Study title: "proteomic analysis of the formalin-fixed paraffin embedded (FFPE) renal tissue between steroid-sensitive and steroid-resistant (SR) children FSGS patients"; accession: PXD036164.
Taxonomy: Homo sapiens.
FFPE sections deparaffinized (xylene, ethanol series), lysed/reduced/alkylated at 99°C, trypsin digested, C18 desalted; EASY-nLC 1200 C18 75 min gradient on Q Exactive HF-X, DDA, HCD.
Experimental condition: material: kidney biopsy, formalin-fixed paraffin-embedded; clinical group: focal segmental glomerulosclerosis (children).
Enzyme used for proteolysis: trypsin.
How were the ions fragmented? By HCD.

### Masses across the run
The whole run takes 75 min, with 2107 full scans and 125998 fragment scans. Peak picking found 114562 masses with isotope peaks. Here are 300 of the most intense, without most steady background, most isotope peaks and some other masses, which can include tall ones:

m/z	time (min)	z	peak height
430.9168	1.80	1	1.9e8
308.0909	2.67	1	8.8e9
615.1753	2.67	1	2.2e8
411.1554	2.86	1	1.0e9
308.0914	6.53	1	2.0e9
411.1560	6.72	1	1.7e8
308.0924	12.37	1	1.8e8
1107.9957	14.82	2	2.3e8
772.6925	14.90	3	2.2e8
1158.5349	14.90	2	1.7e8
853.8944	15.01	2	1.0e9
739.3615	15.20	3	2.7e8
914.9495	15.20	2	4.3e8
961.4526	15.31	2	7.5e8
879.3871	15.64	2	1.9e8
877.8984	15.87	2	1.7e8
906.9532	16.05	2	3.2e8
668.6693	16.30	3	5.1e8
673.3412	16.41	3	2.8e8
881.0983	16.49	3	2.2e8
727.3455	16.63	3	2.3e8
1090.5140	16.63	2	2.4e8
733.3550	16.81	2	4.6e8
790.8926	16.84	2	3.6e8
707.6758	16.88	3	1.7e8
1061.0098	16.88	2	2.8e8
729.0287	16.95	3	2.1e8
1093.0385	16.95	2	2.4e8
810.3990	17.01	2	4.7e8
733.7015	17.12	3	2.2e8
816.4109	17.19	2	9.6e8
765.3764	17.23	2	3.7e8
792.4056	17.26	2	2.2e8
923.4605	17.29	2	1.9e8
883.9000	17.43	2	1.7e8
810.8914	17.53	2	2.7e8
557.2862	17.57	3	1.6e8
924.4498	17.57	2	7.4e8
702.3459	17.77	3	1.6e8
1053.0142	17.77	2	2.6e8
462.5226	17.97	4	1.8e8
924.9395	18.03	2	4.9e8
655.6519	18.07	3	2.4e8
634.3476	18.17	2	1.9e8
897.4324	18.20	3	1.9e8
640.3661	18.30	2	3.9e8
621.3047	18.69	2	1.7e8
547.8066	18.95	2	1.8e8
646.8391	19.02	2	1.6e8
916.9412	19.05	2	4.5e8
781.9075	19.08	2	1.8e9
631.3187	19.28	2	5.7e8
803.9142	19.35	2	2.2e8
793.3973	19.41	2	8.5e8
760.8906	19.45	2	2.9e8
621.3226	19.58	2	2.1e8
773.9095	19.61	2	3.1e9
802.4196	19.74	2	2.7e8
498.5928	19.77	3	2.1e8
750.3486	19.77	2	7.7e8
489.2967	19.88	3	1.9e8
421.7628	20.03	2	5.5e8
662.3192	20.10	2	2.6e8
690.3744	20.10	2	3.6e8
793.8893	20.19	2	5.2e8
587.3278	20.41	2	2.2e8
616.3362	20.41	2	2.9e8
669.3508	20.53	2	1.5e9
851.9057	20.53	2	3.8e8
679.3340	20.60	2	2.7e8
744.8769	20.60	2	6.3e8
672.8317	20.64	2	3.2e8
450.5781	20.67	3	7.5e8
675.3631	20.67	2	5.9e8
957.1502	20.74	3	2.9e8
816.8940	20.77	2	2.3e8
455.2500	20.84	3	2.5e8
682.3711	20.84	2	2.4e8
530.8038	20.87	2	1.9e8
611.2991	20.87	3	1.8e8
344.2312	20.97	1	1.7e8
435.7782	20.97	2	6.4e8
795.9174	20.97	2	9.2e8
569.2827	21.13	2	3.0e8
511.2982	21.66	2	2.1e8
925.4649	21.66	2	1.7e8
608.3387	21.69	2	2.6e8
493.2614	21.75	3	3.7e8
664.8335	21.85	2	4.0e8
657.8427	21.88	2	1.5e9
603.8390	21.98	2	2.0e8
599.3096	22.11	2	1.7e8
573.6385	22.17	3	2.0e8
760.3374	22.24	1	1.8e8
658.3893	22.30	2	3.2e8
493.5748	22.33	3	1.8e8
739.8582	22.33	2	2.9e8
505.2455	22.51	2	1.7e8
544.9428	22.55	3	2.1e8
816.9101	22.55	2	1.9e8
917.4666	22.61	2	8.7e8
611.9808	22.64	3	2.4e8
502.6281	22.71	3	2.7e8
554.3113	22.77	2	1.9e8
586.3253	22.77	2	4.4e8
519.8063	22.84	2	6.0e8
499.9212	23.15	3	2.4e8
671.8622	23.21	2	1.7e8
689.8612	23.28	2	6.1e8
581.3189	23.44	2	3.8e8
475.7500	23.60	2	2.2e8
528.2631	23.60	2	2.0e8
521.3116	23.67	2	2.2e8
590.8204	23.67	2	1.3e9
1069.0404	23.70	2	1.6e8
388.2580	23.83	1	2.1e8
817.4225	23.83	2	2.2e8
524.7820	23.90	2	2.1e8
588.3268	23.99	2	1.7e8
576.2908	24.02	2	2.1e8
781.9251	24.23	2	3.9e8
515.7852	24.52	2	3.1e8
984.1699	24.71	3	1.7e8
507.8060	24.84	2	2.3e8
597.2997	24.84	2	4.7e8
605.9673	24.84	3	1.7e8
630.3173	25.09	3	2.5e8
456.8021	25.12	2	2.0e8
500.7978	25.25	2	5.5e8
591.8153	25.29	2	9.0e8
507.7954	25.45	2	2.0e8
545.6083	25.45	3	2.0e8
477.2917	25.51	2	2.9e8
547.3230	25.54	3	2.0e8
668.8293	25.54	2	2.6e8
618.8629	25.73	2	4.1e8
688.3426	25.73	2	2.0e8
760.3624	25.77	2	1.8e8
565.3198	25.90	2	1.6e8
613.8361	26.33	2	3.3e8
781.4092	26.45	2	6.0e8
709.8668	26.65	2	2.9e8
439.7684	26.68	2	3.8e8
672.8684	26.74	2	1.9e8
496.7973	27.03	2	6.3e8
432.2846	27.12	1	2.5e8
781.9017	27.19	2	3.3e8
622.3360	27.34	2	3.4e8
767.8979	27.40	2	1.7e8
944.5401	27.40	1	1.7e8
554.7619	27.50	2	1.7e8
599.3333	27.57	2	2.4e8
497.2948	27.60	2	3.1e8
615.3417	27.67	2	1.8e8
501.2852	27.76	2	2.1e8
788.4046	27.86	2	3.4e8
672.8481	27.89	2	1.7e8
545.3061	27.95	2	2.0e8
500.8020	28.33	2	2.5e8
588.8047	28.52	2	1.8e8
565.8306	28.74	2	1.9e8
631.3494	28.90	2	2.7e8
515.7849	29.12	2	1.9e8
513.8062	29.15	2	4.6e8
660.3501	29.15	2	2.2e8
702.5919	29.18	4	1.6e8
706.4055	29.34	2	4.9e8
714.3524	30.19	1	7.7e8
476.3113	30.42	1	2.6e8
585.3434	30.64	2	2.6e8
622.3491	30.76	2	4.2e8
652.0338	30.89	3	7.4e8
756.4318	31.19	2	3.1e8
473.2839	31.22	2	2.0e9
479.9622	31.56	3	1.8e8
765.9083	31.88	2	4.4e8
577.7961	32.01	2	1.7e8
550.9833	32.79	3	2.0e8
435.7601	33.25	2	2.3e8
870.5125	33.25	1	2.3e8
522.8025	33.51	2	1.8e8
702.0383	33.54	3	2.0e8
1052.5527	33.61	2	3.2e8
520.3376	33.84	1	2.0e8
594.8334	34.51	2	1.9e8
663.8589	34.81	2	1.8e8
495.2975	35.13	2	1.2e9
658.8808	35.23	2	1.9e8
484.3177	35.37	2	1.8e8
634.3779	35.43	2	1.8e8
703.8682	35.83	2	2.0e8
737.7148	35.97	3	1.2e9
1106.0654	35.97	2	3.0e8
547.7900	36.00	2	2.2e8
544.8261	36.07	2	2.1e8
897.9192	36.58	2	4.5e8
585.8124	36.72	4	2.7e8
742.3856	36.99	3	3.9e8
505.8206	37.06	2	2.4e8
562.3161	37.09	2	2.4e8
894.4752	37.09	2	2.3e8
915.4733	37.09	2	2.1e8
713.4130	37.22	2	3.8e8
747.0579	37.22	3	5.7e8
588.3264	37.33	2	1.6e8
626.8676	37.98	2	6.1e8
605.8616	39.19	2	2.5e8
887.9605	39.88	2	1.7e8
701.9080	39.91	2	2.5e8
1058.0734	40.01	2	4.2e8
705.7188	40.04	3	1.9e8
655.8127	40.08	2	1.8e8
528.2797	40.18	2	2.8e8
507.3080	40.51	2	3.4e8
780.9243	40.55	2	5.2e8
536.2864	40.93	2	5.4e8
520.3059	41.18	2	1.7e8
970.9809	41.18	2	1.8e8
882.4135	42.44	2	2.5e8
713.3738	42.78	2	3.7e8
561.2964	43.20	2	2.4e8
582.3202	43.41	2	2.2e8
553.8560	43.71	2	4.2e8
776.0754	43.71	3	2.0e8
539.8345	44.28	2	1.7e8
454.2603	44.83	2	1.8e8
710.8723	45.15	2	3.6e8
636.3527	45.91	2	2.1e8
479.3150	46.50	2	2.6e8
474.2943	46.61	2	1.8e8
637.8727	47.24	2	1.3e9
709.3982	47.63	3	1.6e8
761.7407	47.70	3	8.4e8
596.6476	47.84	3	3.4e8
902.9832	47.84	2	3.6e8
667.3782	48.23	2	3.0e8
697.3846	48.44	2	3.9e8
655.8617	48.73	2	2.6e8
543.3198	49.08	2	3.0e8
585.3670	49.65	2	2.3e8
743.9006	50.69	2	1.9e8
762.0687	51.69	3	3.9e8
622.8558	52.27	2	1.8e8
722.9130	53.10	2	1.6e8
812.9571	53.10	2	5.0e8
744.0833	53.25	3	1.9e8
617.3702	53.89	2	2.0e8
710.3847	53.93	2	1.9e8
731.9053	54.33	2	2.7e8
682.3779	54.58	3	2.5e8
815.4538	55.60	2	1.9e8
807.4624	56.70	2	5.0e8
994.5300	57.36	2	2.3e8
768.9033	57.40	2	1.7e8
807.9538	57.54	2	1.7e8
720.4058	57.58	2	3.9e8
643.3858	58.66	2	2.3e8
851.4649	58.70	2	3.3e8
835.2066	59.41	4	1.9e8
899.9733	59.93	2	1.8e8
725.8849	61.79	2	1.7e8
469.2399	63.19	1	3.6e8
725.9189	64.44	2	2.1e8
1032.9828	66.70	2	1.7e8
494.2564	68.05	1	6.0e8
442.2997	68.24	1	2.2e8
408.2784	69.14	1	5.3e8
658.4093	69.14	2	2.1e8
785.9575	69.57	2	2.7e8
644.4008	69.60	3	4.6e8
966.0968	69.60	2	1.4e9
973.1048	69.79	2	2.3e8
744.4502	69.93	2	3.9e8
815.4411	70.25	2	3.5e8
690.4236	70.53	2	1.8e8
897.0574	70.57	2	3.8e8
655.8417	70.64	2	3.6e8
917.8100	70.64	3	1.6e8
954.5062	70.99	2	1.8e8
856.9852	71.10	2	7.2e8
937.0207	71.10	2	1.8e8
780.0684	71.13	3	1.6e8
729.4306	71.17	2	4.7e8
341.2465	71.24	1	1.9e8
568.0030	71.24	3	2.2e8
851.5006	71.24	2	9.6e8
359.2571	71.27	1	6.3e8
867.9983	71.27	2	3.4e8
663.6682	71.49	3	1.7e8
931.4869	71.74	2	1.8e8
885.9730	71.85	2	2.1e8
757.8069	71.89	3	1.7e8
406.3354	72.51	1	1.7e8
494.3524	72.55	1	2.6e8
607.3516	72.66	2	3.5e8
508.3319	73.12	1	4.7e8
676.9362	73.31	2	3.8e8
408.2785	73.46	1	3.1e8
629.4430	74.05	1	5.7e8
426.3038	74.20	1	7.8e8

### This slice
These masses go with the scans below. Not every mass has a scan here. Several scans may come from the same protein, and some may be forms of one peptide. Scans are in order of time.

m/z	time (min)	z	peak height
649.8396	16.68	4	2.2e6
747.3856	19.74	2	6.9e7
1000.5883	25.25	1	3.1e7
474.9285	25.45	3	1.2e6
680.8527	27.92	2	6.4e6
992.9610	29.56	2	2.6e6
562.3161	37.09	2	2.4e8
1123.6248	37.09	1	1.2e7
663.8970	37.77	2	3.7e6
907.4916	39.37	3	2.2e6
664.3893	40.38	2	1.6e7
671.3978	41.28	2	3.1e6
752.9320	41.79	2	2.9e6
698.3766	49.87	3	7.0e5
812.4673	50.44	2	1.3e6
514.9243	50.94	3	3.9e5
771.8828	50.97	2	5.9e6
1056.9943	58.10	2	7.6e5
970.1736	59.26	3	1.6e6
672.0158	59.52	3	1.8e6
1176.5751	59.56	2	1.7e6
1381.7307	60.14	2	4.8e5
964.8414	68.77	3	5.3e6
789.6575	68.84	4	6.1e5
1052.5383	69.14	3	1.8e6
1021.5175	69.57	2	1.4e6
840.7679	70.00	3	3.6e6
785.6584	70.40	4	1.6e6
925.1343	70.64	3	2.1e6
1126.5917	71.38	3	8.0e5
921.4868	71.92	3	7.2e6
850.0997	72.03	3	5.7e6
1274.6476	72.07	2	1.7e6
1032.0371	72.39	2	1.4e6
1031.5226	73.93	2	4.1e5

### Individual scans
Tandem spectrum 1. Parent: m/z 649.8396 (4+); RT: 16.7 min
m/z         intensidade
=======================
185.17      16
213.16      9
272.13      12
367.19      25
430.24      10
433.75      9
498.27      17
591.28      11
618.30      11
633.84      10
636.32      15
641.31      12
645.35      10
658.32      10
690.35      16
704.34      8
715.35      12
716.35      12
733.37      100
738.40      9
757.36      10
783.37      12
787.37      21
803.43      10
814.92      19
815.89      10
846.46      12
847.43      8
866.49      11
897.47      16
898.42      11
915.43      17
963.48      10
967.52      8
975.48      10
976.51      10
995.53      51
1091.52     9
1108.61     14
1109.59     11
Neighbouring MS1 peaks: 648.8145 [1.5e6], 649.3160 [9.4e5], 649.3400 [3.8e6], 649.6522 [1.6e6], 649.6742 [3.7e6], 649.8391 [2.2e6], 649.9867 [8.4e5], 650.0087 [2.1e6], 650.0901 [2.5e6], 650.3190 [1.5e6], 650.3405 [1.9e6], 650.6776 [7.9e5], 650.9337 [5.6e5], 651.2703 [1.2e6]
Fragment ions: none made
Interpretation: none found

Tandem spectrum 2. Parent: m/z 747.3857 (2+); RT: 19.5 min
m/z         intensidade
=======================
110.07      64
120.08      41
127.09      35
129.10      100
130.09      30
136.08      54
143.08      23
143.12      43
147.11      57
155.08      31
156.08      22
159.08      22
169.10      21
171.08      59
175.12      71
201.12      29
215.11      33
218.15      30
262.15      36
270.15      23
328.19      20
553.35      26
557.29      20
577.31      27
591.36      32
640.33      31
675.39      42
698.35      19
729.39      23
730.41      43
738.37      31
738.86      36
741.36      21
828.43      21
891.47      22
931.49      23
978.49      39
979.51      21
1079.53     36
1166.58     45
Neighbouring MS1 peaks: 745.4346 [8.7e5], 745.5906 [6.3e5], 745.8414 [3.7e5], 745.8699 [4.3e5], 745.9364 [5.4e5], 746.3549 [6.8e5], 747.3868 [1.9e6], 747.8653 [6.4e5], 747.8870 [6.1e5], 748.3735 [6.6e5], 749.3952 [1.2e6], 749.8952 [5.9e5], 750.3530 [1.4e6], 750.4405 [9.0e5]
Fragment ions:
mz,ion
147.11,y1
218.15,y2
675.39,y5
891.47,y7
978.49,y8
1079.53,y9
1166.58,y10
640.33,y11^2
215.11,b2
328.19,b3
129.10,y1-H2O
130.09,y1-NH3
201.12,y2-NH3
738.37,p-H2O^2
738.86,p-NH3^2
Interpretation: VDLSTSTDWK(me)EAK, probability 65%; alternatively VDLSTSTDWKE(me)AK, probability 25%
The peaks do not settle the modification site.

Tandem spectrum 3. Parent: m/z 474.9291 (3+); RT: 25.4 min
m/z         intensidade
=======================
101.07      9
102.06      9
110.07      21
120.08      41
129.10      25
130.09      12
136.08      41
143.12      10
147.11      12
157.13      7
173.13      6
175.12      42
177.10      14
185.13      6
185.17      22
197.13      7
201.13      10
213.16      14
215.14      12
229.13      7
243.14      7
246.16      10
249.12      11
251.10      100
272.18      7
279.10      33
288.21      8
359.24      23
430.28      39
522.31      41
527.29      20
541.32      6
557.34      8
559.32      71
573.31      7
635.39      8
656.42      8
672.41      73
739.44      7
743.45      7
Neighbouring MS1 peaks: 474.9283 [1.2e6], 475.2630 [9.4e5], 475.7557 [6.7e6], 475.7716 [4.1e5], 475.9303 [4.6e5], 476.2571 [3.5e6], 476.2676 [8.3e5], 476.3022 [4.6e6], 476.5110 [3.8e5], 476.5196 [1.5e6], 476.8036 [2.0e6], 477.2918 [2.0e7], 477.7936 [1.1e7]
Fragment ions:
mz,ion
175.12,y1
246.16,y2
359.24,y3
522.31,y4
635.39,y5
213.16,b2
185.17,a2
101.07,imm. Q
136.08,imm. Y
Interpretation: VLQSSSDAIYLAR, probability 99%

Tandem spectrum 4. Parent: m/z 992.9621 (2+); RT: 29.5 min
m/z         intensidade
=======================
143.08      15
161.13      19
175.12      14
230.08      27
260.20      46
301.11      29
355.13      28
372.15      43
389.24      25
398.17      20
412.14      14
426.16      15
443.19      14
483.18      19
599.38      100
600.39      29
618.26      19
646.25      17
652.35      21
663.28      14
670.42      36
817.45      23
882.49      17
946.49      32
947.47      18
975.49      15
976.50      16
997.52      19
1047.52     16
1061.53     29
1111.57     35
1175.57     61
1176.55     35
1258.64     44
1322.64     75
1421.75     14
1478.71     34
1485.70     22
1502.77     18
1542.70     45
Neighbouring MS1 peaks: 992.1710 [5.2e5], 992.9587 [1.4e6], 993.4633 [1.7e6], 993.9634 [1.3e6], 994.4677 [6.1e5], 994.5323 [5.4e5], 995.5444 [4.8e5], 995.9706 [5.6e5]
Fragment ions: none made
Interpretation: no reliable match

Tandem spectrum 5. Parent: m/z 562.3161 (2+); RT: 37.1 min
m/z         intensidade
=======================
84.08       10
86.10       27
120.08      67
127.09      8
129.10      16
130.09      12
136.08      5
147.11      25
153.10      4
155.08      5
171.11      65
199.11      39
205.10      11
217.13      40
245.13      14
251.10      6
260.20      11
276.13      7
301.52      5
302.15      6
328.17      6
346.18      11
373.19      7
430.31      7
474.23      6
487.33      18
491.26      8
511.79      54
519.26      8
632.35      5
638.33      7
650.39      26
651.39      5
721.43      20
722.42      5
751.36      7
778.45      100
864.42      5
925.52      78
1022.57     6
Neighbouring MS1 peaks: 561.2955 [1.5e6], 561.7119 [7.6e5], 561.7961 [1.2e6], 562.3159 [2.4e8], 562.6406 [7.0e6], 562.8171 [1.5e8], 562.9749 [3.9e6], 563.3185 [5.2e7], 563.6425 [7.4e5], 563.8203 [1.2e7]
Fragment ions:
mz,ion
147.11,y1
260.20,y2
430.31,y4
487.33,y5
650.39,y6
721.43,y7
778.45,y8
925.52,y9
1022.57,y10
511.79,y10^2
199.11,b2
346.18,b3
474.23,b5
864.42,b9
129.10,y1-H2O
130.09,y1-NH3
171.11,a2
205.10,int. FG
217.13,int. PF-CO
245.13,int. PF
276.13,int. FGA
373.19,int. PFGA
84.08,imm. K-NH3
86.10,imm. L/I
120.08,imm. F
136.08,imm. Y
Interpretation: TPFGAYGGLLK, probability 99%

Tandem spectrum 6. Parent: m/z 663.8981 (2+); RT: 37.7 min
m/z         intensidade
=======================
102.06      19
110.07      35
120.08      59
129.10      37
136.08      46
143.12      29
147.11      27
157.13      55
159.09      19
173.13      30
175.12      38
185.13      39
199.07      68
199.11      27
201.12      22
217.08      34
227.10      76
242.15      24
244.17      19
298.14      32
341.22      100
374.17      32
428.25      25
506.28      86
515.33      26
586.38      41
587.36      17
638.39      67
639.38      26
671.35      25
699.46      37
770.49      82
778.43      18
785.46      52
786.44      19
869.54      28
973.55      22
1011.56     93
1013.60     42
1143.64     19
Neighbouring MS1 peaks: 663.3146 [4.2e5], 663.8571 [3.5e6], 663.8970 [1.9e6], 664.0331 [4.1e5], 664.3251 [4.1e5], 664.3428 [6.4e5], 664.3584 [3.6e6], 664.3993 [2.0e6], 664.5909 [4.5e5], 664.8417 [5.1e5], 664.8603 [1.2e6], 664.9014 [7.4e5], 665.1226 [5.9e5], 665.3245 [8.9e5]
Fragment ions:
mz,ion
175.12,y1
515.33,y5
586.38,y6
699.46,y7
770.49,y8
869.54,y9
1013.60,y11
185.13,b2
157.13,a2
242.15,int. IAG
341.22,int. GAVI
102.06,imm. E
Interpretation: ALEGSVAIAGAVIR, probability 99%

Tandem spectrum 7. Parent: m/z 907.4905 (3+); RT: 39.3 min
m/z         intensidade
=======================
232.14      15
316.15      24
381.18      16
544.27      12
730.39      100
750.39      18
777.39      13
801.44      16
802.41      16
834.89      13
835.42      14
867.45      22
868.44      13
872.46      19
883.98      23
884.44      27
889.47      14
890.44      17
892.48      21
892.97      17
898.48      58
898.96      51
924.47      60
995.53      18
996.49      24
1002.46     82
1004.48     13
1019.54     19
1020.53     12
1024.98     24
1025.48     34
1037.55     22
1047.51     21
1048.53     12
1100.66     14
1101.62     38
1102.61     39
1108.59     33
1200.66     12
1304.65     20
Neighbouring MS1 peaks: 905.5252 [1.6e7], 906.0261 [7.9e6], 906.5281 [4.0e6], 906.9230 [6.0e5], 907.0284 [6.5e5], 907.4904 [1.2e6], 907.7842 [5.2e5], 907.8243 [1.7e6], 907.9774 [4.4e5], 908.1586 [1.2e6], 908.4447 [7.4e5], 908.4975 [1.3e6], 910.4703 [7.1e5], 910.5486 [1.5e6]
Fragment ions:
mz,ion
730.39,y8
867.45,y9
924.47,y10
1037.55,y11
1108.59,y12
316.15,b3
544.27,b5
1200.66,b11
750.39,b15^2
1019.54,y11-H2O
1020.53,y11-NH3
801.44,y18-H2O^2
Interpretation: SLDLDISK(me)TNVNGGAIALGHPLGGSGSR, probability 35%

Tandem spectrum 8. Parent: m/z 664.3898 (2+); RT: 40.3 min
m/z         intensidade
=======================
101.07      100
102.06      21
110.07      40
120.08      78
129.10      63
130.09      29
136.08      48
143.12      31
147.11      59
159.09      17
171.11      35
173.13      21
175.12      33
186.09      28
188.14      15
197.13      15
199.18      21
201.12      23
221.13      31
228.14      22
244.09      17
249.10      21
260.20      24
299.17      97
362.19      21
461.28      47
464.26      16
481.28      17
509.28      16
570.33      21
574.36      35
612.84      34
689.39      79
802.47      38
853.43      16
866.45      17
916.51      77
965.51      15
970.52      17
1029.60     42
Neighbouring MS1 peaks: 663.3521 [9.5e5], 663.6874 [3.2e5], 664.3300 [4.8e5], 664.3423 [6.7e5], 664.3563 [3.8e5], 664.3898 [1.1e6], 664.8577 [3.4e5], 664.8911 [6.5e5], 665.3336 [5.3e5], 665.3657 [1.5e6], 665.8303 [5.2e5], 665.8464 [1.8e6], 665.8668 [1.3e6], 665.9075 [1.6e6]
Fragment ions:
mz,ion
147.11,y1
260.20,y2
461.28,y4
574.36,y5
689.39,y6
802.47,y7
916.51,y8
1029.60,y9
171.11,b2
299.17,b3
129.10,y1-H2O
130.09,y1-NH3
570.33,y10-H2O^2
509.28,b5-NH3
143.12,a2
173.13,int. IS-CO
186.09,int. GQ
201.12,int. IS
228.14,int. LN
101.07,imm. Q
Interpretation: LGQLNIDISNIK, probability 99%

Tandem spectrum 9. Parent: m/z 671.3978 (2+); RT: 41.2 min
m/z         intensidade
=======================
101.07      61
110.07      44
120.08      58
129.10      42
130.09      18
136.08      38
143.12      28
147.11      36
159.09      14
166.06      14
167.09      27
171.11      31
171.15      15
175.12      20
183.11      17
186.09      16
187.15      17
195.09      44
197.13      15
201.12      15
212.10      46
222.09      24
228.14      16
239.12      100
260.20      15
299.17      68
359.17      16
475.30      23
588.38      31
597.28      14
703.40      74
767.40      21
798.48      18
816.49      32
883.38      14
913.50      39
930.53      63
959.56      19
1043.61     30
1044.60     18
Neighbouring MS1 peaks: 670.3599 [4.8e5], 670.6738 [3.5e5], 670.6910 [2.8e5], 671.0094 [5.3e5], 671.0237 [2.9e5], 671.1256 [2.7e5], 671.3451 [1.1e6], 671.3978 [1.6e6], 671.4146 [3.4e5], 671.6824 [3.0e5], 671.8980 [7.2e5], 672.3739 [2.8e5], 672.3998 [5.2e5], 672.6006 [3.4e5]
Fragment ions: none made
Interpretation: unidentified

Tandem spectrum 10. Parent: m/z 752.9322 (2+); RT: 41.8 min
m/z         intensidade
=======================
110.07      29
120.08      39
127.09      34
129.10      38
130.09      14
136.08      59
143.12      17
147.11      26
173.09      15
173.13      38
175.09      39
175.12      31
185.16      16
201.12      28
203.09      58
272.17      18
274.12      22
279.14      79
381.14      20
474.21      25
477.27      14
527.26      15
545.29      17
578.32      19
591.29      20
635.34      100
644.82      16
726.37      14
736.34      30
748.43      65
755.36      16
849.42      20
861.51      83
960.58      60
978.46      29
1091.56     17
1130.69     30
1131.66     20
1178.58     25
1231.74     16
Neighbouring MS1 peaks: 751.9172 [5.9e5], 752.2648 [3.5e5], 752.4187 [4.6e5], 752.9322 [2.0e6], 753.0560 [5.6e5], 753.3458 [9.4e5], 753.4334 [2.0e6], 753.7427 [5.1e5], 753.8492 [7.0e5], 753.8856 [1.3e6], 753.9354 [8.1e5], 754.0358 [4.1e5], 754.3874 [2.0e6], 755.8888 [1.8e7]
Fragment ions:
mz,ion
147.11,y1
477.27,y5
578.32,y6
635.34,y7
748.43,y8
861.51,y9
960.58,y10
1130.69,y12
1231.74,y13
203.09,b2
274.12,b3
545.29,b6
129.10,y1-H2O
130.09,y1-NH3
527.26,b6-H2O
175.09,a2
173.09,int. AT
Interpretation: AMATGLVLIGTGSSVK, probability 99%

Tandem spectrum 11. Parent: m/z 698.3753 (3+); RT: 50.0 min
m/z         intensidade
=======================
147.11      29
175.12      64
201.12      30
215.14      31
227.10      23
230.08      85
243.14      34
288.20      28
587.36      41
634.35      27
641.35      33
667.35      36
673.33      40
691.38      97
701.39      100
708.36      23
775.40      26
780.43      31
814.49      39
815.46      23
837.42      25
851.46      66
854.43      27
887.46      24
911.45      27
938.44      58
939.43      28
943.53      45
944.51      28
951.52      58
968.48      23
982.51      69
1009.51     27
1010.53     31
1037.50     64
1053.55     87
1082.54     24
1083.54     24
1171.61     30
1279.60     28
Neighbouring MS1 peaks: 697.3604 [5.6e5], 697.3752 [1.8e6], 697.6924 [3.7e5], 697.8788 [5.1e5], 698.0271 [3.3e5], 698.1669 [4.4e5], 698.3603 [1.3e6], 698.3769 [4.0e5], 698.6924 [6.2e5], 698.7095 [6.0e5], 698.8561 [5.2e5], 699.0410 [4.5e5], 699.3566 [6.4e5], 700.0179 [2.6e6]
Fragment ions:
mz,ion
175.12,y1
288.20,y2
587.36,y5
701.39,y6
814.49,y7
943.53,y8
938.44,b9
1037.50,b10
634.35,y11-NH3^2
691.38,y12-H2O^2
Interpretation: SGLLHEGDEVLEINGIEIR, probability 90%

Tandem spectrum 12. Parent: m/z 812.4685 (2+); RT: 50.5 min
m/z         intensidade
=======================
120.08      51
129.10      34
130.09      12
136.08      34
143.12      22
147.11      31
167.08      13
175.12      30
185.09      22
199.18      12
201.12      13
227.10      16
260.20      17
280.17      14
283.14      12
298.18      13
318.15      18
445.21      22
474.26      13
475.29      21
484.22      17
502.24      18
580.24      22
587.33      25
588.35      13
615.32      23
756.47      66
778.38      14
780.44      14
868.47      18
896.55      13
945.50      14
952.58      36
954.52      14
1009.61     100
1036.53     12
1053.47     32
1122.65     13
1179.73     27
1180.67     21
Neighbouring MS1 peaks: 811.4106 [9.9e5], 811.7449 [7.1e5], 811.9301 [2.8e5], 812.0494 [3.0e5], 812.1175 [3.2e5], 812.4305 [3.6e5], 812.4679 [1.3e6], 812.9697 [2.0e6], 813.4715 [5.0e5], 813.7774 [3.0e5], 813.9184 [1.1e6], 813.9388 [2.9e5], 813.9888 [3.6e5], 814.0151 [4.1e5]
Fragment ions:
mz,ion
147.11,y1
260.20,y2
475.29,y5
756.47,y8
952.58,y10
1009.61,y11
1179.73,y13
185.09,b2
298.18,b3
445.21,b4
502.24,b5
615.32,b6
868.47,b9
1036.53,b11
129.10,y1-H2O
130.09,y1-NH3
167.08,b2-H2O
280.17,b3-H2O
484.22,b5-H2O
587.33,a6
201.12,int. SI
318.15,int. IM(ox)G
Interpretation: PSIM(ox)GIGPVPAISGALK, probability 99%

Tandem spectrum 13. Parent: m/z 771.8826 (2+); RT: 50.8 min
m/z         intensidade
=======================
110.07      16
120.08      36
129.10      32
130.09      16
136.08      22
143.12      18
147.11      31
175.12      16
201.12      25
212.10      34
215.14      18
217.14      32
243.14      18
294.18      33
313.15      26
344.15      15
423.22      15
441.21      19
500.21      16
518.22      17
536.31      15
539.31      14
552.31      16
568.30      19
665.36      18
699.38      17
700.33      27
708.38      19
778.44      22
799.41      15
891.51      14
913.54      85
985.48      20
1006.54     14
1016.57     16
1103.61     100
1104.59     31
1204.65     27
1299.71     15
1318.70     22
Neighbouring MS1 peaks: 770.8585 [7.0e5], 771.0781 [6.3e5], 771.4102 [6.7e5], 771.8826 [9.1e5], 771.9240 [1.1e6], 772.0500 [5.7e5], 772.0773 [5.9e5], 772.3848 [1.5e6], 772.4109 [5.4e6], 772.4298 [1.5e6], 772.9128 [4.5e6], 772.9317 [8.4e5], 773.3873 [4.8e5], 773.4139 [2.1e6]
Fragment ions:
mz,ion
500.21,y4
700.33,y6
799.41,y7
985.48,y8
243.14,b2
215.14,a2
110.07,imm. H
Interpretation: LEDSLWVSLTDQH, probability 85%

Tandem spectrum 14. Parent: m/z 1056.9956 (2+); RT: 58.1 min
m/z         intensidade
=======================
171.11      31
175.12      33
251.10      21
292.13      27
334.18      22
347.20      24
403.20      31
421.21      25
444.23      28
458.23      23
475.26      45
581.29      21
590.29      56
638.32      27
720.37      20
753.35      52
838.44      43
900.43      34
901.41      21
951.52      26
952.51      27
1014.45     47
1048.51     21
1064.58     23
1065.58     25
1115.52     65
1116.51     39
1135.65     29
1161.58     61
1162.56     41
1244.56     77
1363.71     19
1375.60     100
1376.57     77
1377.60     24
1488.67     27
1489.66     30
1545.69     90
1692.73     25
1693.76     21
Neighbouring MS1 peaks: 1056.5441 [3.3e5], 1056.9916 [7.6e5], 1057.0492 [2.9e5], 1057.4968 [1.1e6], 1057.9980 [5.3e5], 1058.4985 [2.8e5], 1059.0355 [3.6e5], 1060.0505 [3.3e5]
Fragment ions:
mz,ion
347.20,y3
475.26,y4
590.29,y5
753.35,y6
900.43,y7
1014.45,y8
1115.52,y9
1244.56,y10
1375.60,y11
1488.67,y12
1545.69,y13
171.11,b2
334.18,b3
421.21,b4
458.23,y4-NH3
403.20,b4-H2O
720.37,b7-H2O
251.10,int. YS
292.13,int. SFG
1489.66,y12 isotope
Interpretation: GIYSFGLMETNFYDQAEK, probability 99%

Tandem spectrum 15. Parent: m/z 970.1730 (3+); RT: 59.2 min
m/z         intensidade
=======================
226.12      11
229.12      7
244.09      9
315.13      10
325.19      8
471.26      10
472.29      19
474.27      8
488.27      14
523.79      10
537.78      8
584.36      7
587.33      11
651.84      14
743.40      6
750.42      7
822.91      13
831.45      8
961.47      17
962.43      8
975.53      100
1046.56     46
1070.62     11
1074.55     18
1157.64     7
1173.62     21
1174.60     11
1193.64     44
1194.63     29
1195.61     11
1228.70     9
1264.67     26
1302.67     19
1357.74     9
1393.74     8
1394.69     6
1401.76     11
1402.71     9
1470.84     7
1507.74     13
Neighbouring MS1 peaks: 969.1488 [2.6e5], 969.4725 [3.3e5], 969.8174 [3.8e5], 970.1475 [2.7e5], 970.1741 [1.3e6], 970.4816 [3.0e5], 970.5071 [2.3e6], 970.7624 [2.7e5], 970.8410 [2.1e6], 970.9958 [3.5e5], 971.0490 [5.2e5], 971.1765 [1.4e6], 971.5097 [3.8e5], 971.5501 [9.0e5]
Fragment ions:
mz,ion
474.27,y4
750.42,y6
975.53,y8
488.27,y8^2
1046.56,y9
523.79,y9^2
1193.64,y10
1264.67,y11
1393.74,y12
1507.74,y13
961.47,b9
1074.55,b10
537.78,b10^2
1173.62,b11
1302.67,b12
651.84,b12^2
1401.76,b13
822.91,b15^2
229.12,y4-NH3^2
315.13,int. NEA
Interpretation: AGLSLK(me)DM(ox)DLVEVNEAFAPQYLAVER, probability 20%; alternatively AGLSLKD(me)M(ox)DLVEVNEAFAPQYLAVER, probability 5%; alternatively AGLSLKDM(ox)D(me)LVEVNEAFAPQYLAVER, probability 5%
The peaks do not settle the modification site.

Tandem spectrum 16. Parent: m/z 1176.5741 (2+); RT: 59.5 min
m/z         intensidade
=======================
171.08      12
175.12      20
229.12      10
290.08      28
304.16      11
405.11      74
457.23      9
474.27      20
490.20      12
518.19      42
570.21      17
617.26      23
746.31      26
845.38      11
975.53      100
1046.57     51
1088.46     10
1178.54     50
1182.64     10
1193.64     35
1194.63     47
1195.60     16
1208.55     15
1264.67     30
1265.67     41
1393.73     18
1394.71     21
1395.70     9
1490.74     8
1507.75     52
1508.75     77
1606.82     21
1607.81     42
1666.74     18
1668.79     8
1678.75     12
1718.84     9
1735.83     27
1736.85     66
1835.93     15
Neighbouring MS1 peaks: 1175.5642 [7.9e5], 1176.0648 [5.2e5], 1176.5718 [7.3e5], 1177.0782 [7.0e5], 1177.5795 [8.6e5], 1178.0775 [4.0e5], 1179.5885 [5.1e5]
Fragment ions:
mz,ion
175.12,y1
304.16,y2
474.27,y4
975.53,y8
1046.57,y9
1193.64,y10
1264.67,y11
1393.73,y12
1507.75,y13
1606.82,y14
290.08,b2
405.11,b3
518.19,b4
617.26,b5
746.31,b6
845.38,b7
1088.46,b9
1490.74,y13-NH3
1718.84,y15-NH3
490.20,a4
229.12,int. DL
457.23,int. DLVE
1265.67,y11 isotope
1508.75,y13 isotope
Interpretation: (carb)-DMDLVEVNEAFAPQYLAVER, probability 85%

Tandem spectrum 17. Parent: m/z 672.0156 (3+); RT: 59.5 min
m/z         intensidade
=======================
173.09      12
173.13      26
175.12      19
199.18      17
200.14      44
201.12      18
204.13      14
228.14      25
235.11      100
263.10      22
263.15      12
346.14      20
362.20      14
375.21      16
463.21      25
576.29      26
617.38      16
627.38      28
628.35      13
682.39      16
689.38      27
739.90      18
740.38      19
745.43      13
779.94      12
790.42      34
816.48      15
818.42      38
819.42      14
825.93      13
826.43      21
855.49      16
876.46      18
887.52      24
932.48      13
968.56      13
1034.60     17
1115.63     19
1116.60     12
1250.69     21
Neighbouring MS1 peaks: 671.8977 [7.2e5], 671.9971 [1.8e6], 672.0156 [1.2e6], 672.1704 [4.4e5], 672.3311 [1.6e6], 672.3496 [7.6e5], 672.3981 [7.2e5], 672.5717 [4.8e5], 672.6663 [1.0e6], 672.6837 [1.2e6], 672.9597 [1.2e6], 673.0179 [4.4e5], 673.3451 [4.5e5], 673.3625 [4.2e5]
Fragment ions:
mz,ion
204.13,y2
362.20,y4
816.48,y9
887.52,y10
1034.60,y11
1250.69,y13
682.39,y14^2
739.90,y15^2
790.42,y16^2
825.93,y17^2
876.46,y18^2
263.10,b2
173.09,y4-NH3^2
346.14,b3-H2O
235.11,a2
173.13,int. LS-CO
200.14,int. AK
201.12,int. LS
826.43,y17^2 isotope
Interpretation: DFTATDLSEFAAKAALSAGK, probability 99%

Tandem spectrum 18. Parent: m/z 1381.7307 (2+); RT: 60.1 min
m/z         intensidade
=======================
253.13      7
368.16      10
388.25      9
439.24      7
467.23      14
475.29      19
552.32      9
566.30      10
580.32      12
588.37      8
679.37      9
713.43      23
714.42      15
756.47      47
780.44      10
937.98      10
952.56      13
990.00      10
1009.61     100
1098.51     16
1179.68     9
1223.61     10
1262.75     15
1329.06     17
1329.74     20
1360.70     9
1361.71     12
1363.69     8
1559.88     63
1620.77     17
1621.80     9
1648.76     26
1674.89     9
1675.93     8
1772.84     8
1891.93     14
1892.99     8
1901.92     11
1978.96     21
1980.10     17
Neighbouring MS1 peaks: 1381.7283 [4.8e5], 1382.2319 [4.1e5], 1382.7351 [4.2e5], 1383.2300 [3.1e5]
Fragment ions: none made
Interpretation: none found

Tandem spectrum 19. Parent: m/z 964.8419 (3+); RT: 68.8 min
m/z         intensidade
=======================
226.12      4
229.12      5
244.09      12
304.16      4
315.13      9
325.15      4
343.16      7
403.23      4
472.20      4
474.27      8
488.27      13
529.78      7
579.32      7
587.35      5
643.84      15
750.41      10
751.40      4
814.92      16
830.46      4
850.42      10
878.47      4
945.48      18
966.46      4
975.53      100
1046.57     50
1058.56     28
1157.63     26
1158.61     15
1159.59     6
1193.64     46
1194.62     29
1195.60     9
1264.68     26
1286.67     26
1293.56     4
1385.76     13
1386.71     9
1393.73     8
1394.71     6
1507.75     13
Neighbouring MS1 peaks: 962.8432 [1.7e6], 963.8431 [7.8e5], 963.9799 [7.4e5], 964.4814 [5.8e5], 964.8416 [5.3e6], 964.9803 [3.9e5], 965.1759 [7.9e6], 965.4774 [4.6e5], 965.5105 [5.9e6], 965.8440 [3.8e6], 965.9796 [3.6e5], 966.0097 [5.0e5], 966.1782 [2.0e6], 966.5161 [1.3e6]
Against scan 16, this peptide measures about 540.37 Da heavier. The peaks in common include that scan's y2, y4, y8, y9, y10, y11, y12 and y13. Shifted by that mass: scan 16's b2 to 830.46 (b8 here), b3 to 945.48 (b9 here), b4 to 1058.56 (b10 here), b5 to 1157.63 (b11 here), b6 to 1286.67 (b12 here).
Fragment ions:
mz,ion
304.16,y2
403.23,y3
474.27,y4
587.35,y5
750.41,y6
878.47,y7
975.53,y8
488.27,y8^2
1046.57,y9
1193.64,y10
1264.68,y11
1393.73,y12
1507.75,y13
830.46,b8
945.48,b9
1058.56,b10
529.78,b10^2
1157.63,b11
579.32,b11^2
1286.67,b12
643.84,b12^2
1385.76,b13
814.92,b15^2
850.42,b16^2
229.12,int. DL
244.09,int. NE
315.13,int. NEA
325.15,int. EVN-H2O
343.16,int. EVN
472.20,int. EVNE
Interpretation: AGLSLK(me)DMDLVEVNEAFAPQYLAVER, probability 60%; alternatively AGLSLKD(me)MDLVEVNEAFAPQYLAVER, probability 15%
The peaks do not settle the modification site.

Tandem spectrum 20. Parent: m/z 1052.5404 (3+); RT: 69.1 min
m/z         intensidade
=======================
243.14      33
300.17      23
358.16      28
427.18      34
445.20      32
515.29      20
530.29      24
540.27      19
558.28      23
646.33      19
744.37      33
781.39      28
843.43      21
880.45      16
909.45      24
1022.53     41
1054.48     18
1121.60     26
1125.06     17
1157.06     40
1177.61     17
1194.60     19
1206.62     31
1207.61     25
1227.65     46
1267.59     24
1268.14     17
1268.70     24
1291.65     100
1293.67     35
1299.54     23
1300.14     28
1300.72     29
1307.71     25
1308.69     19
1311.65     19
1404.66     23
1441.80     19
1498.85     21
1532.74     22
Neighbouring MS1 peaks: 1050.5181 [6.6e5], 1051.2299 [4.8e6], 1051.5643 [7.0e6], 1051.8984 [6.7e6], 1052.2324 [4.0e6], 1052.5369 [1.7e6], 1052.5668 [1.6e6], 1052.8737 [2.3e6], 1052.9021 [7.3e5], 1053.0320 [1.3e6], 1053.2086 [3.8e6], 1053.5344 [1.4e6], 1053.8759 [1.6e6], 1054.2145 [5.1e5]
Fragment ions:
mz,ion
1194.60,y11
1291.65,y12
646.33,y12^2
1206.62,y22^2
243.14,b2
358.16,b3
445.20,b4
558.28,b5
744.37,b6
843.43,b7
1227.65,y12-CH4SO
427.18,b4-H2O
540.27,b5-H2O
530.29,a5
Interpretation: LEDSLWVSLTDQHVQLPMAM(ox)TAENLAVK, probability 75%; alternatively LEDSLWVSLTDQHVQLPM(ox)AMTAENLAVK, probability 15%
The peaks do not settle the modification site.

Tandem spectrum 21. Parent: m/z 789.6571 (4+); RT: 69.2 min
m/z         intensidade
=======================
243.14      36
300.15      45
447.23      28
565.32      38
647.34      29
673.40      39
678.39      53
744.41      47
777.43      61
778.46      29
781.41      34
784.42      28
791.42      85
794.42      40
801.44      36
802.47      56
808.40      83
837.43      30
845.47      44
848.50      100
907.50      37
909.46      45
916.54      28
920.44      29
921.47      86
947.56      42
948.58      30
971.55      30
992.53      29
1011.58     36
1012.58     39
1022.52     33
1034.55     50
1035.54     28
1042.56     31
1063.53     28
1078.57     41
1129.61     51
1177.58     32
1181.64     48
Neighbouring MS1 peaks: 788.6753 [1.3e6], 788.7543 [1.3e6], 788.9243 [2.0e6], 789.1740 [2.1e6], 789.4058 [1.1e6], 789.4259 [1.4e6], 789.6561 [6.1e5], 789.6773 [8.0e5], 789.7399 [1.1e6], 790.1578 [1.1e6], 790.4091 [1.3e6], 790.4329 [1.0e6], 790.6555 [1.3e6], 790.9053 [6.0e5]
Fragment ions:
mz,ion
673.40,y6
845.47,y8
1177.58,y11-NH3
Interpretation: LEDSLWVSLTDQHVQLPM(ox)AMTAENLAVK, probability 35%; alternatively LEDSLWVSLTDQHVQLPMAM(ox)TAENLAVK, probability 25%
The peaks do not settle the modification site.

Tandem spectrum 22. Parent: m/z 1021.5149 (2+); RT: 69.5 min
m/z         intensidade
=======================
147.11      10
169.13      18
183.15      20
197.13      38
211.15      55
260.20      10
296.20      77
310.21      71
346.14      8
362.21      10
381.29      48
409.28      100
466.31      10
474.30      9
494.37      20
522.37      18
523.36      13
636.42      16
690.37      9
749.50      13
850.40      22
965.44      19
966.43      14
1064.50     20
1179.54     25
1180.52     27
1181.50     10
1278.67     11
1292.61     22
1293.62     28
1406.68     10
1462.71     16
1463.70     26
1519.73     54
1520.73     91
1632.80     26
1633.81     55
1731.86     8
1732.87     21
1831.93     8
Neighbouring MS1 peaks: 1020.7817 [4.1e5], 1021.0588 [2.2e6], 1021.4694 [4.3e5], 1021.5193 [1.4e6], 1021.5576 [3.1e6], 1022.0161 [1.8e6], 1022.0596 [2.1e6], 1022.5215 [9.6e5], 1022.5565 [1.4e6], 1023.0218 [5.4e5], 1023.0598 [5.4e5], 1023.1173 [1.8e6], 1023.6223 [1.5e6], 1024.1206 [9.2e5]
Fragment ions:
mz,ion
1278.67,y13
346.14,b3-H2O
1180.52,b11-H2O
Interpretation: DFTATDLSEFAAKAALSAGK(fo), probability 25%; alternatively DFTATDLSEFAAK(fo)AALSAGK, probability 5%
The peaks do not settle the modification site.

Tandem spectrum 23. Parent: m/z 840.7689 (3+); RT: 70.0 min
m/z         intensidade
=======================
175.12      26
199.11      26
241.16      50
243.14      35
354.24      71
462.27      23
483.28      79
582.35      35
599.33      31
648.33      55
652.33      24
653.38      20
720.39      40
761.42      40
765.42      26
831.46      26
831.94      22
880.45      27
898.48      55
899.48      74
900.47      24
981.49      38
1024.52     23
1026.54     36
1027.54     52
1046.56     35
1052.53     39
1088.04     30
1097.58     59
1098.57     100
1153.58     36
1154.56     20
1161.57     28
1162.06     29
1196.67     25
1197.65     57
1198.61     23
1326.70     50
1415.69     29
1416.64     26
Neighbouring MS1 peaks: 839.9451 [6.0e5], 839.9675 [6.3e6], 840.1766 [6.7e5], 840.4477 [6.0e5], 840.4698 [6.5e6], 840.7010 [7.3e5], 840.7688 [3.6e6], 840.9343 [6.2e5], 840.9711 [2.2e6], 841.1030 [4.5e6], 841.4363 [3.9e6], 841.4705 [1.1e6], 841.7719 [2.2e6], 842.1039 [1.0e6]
Fragment ions:
mz,ion
652.33,y6
765.42,y7
880.45,y8
981.49,y9
1052.53,y10
1153.58,y11
1415.69,y13
1088.04,y21^2
1161.57,y22^2
199.11,b2
Interpretation: TPFGAYGGLLKDFTATDLSEFAAK, probability 90%

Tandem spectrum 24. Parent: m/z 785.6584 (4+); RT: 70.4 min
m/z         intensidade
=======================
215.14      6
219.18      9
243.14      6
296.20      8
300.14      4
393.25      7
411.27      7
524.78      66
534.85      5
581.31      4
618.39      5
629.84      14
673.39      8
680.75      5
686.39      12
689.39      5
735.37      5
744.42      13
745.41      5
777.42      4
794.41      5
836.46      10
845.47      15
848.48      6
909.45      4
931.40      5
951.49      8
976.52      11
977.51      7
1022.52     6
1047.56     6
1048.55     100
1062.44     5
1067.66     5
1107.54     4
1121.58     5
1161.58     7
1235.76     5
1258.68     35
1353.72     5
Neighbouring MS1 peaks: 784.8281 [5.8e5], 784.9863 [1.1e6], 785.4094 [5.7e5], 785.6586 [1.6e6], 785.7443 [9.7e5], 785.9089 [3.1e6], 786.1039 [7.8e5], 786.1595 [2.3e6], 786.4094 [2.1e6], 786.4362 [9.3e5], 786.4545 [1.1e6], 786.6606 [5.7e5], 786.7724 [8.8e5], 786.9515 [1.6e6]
Fragment ions:
mz,ion
673.39,y6
744.42,y7
845.47,y8
976.52,y9
1047.56,y10
243.14,b2
1161.58,y11-NH3
215.14,a2
Interpretation: LEDSLWVSLTDQHVQLPMAMTAENLAVK, probability 60%

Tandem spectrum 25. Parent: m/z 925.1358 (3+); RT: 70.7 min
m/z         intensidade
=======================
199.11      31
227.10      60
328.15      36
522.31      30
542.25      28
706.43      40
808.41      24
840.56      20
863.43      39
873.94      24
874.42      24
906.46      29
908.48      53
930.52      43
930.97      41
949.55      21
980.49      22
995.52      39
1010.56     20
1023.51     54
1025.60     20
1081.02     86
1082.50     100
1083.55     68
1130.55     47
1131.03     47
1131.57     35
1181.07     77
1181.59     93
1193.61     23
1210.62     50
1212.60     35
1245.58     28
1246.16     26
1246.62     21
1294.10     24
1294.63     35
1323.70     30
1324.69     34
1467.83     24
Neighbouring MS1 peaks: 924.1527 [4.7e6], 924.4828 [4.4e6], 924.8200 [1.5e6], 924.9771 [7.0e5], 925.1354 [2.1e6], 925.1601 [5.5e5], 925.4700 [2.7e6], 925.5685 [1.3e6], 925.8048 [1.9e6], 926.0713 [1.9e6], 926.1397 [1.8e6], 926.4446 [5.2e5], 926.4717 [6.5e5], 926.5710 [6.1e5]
Fragment ions: none made
Interpretation: no reliable match

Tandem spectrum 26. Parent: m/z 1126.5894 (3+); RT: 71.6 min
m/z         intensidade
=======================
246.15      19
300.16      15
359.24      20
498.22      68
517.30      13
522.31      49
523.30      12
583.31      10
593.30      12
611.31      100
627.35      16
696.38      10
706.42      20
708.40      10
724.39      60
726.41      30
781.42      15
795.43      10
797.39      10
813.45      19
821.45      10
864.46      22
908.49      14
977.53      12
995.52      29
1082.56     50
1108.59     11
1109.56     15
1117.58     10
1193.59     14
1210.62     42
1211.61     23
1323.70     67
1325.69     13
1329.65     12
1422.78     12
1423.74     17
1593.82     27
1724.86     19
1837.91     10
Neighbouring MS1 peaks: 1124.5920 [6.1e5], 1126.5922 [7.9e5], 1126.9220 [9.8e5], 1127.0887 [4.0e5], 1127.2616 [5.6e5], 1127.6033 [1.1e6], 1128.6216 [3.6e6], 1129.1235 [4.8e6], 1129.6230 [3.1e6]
Compared with scan 3, this peptide measures about 1954.98 Da heavier. Shared peaks include scan 3's y2, y3 and y4.
Fragment ions:
mz,ion
246.15,y2
359.24,y3
522.31,y4
706.42,y6
821.45,y7
908.49,y8
995.52,y9
1082.56,y10
1210.62,y11
1323.70,y12
1422.78,y13
1593.82,y15
1724.86,y16
627.35,b7
726.41,b8
813.45,b9
1193.59,y11-NH3
708.40,b8-H2O
795.43,b9-H2O
300.16,int. DAI
Interpretation: AALSAGK(fo)VSPETVDSVIMGNVLQSSSDAIYLAR, probability 80%; alternatively (fo)-AALSAGKVSPETVDSVIMGNVLQSSSDAIYLAR, probability 5%
The peaks do not settle the modification site.

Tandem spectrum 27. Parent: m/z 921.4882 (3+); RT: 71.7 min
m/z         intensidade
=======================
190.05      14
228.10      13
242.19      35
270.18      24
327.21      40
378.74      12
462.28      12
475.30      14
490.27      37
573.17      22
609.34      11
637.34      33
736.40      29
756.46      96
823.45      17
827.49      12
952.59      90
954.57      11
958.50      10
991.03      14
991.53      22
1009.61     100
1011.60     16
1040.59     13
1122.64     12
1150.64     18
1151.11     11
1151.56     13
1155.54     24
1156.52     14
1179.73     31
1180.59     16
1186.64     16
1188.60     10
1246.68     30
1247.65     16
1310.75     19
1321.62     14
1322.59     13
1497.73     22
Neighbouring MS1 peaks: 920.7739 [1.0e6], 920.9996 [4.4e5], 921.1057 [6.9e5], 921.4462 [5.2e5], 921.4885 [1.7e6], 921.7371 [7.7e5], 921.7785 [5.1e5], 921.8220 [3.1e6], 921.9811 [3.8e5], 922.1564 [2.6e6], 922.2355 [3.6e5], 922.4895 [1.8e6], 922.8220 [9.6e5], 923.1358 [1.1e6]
Fragment ions:
mz,ion
475.30,y5
756.46,y8
378.74,y8^2
952.59,y10
1009.61,y11
1179.73,y13
1310.75,y14
270.18,b2
327.21,b3
490.27,b4
637.34,b5
736.40,b6
823.45,b7
1155.54,b10
242.19,a2
462.28,a4
609.34,a5
Interpretation: (cam)-IVGYFVSGC(cam)DPSIMGIGPVPAISGALK, probability 40%

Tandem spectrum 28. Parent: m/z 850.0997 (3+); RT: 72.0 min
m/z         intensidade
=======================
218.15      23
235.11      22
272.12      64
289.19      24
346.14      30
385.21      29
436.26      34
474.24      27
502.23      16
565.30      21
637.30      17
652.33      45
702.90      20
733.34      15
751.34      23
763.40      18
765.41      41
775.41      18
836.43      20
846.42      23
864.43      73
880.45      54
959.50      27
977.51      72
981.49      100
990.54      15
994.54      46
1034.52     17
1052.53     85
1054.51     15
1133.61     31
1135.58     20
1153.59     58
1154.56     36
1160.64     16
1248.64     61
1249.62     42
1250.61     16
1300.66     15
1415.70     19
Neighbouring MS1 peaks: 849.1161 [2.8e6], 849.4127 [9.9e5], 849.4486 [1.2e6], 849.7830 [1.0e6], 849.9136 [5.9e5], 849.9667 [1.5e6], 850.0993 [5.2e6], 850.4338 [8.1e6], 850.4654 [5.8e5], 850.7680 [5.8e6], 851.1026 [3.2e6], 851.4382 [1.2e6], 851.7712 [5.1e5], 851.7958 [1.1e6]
Against scan 23, this peptide measures about 27.99 Da heavier. The peaks in common include that scan's y6, y7, y8, y9, y10 and y11.
Fragment ions:
mz,ion
218.15,y2
289.19,y3
436.26,y4
565.30,y5
652.33,y6
765.41,y7
880.45,y8
981.49,y9
1052.53,y10
1153.59,y11
474.24,b5
637.30,b6
751.34,b8
864.43,b9
977.51,b10
1133.61,b11
1248.64,b12
1034.52,y10-H2O
1135.58,y11-H2O
733.34,b8-H2O
846.42,b9-H2O
959.50,b10-H2O
836.43,a9
235.11,int. AY
272.12,int. K(fo)D
385.21,int. LK(fo)D
Interpretation: TPFGAYGGLLK(fo)DFTATDLSEFAAK, probability 90%

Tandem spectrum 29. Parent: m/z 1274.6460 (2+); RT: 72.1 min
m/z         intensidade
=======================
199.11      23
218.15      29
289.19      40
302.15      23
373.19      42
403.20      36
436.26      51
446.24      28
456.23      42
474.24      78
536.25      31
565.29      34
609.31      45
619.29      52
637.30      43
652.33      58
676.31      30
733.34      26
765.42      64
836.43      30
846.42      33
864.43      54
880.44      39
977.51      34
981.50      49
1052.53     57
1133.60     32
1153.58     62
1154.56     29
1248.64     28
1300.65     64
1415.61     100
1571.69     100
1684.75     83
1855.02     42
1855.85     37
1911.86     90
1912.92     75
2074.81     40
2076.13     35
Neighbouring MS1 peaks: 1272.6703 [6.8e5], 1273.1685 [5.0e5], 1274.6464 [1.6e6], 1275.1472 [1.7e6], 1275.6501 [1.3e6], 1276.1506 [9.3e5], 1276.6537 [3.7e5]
Fragment ions: none made
Interpretation: no confident match

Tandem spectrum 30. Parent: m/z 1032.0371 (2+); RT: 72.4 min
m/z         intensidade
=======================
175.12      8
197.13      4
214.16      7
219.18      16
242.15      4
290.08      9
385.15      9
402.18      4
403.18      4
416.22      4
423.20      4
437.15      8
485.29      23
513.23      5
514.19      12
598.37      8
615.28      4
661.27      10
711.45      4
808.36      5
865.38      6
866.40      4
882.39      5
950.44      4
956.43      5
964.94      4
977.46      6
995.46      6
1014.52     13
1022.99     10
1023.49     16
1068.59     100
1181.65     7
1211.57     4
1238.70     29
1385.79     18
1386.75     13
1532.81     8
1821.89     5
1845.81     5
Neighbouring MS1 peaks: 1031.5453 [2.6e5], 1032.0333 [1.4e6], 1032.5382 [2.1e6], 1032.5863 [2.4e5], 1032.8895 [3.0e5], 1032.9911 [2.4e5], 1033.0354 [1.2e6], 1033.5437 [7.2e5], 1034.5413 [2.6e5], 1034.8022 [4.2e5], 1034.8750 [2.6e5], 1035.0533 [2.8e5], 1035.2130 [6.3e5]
Fragment ions:
mz,ion
175.12,y1
485.29,y4
598.37,y5
711.45,y6
1068.59,y9
1238.70,y11
1385.79,y12
1532.81,y13
1821.89,y15
242.15,b2
402.18,b3
882.39,b7
995.46,b8
385.15,b3-NH3
514.19,b4-NH3
661.27,b5-NH3
977.46,b8-H2O
214.16,a2
290.08,int. C(cam)E
Interpretation: QLC(cam)EFFGIPMEILPNVR, probability 99%

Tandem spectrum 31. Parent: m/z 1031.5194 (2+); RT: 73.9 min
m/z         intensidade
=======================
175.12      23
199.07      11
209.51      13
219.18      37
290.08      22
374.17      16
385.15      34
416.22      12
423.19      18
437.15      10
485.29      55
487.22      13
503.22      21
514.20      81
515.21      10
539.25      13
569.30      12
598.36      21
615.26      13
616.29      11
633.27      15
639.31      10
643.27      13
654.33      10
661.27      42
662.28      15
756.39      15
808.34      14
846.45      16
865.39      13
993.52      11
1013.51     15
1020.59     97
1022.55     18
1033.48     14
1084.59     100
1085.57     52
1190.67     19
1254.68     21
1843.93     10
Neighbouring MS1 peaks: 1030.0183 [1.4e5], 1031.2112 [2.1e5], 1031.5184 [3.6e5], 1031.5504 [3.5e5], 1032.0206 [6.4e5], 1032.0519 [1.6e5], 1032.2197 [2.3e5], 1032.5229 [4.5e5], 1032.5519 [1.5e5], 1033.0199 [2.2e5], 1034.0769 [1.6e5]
Compared with scan 30, the neutral mass is about 1.04 Da lighter. Recurring here: scan 30's y1, y4 and y5.
Fragment ions:
mz,ion
175.12,y1
485.29,y4
598.36,y5
1084.59,y9
1254.68,y11
385.15,b3
514.20,b4
661.27,b5
808.34,b6
1020.59,y9-CH4SO
633.27,a5
290.08,int. C(cam)E
437.15,int. C(cam)EF
487.22,int. IPM(ox)E
Interpretation: (pyro)-QLC(cam)EFFGIPM(ox)EILPNVR, probability 99%

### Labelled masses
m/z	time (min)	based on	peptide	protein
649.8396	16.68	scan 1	unknown	-
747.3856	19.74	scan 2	VDLSTSTDWK(me)EAK (site uncertain)	MACROD1
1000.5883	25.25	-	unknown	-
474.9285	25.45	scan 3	VLQSSSDAIYLAR	ACAA2
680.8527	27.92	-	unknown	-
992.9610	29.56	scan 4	unknown	-
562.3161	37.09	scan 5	TPFGAYGGLLK	ACAA2
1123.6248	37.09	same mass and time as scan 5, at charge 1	TPFGAYGGLLK	ACAA2
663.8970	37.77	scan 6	ALEGSVAIAGAVIR	GK (or a close relative)
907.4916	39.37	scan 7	SLDLDISK(me)TNVNGGAIALGHPLGGSGSR (only a guess)	ACAA2, if the peptide is right
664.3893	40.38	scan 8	LGQLNIDISNIK	GK
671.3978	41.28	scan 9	unknown	-
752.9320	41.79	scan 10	AMATGLVLIGTGSSVK	TTC38
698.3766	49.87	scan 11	SGLLHEGDEVLEINGIEIR	PALS1
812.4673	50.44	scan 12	PSIM(ox)GIGPVPAISGALK	ACAA2
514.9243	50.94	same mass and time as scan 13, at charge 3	LEDSLWVSLTDQH	ACAA2
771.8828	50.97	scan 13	LEDSLWVSLTDQH	ACAA2
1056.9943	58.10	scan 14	GIYSFGLMETNFYDQAEK	TTC38
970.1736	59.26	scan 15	AGLSLK(me)DM(ox)DLVEVNEAFAPQYLAVER (only a guess)	ACAA2, if the peptide is right
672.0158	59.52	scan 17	DFTATDLSEFAAKAALSAGK	ACAA2
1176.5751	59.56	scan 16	(carb)-DMDLVEVNEAFAPQYLAVER	ACAA2
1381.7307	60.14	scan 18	unknown	-
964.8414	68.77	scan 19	AGLSLK(me)DMDLVEVNEAFAPQYLAVER (uncertain)	ACAA2, if the peptide is right
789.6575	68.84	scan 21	LEDSLWVSLTDQHVQLPM(ox)AMTAENLAVK (only a guess)	ACAA2, if the peptide is right
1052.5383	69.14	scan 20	LEDSLWVSLTDQHVQLPMAM(ox)TAENLAVK (site uncertain)	ACAA2
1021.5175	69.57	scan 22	DFTATDLSEFAAKAALSAGK(fo) (only a guess)	ACAA2, if the peptide is right
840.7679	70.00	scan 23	TPFGAYGGLLKDFTATDLSEFAAK	ACAA2
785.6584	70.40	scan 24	LEDSLWVSLTDQHVQLPMAMTAENLAVK (uncertain)	ACAA2, if the peptide is right
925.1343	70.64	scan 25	unknown	-
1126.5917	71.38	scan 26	AALSAGK(fo)VSPETVDSVIMGNVLQSSSDAIYLAR (site uncertain)	ACAA2
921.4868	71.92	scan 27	(cam)-IVGYFVSGC(cam)DPSIMGIGPVPAISGALK (only a guess)	ACAA2, if the peptide is right
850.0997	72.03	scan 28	TPFGAYGGLLK(fo)DFTATDLSEFAAK	ACAA2
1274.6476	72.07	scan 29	unknown	-
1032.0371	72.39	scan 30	QLC(cam)EFFGIPMEILPNVR	GK
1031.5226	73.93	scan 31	(pyro)-QLC(cam)EFFGIPM(ox)EILPNVR	GK

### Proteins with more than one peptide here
- Scans 3, 5, 12, 13, 16, 17, 20, 23, 26 and 28: 9 peptides of 3-ketoacyl-CoA thiolase, mitochondrial (ACAA2, P42765). These scans cover residues 15-71, 144-171, 289-305 and 313-332 of its 397 residues. Scans 7, 15, 19, 21, 22, 24 and 27 may belong here too.
- Scans 6, 8, 30 and 31: 3 peptides of Glycerol kinase (GK, P32189). These scans cover residues 75-86, 218-234 and 323-336 of its 559 residues. 1 of the peptides could also come from a close relative.
- Scans 10 and 14: 2 peptides of Tetratricopeptide repeat protein 38 (TTC38, Q5R3I4). These scans cover residues 69-84 and 184-201 of its 469 residues.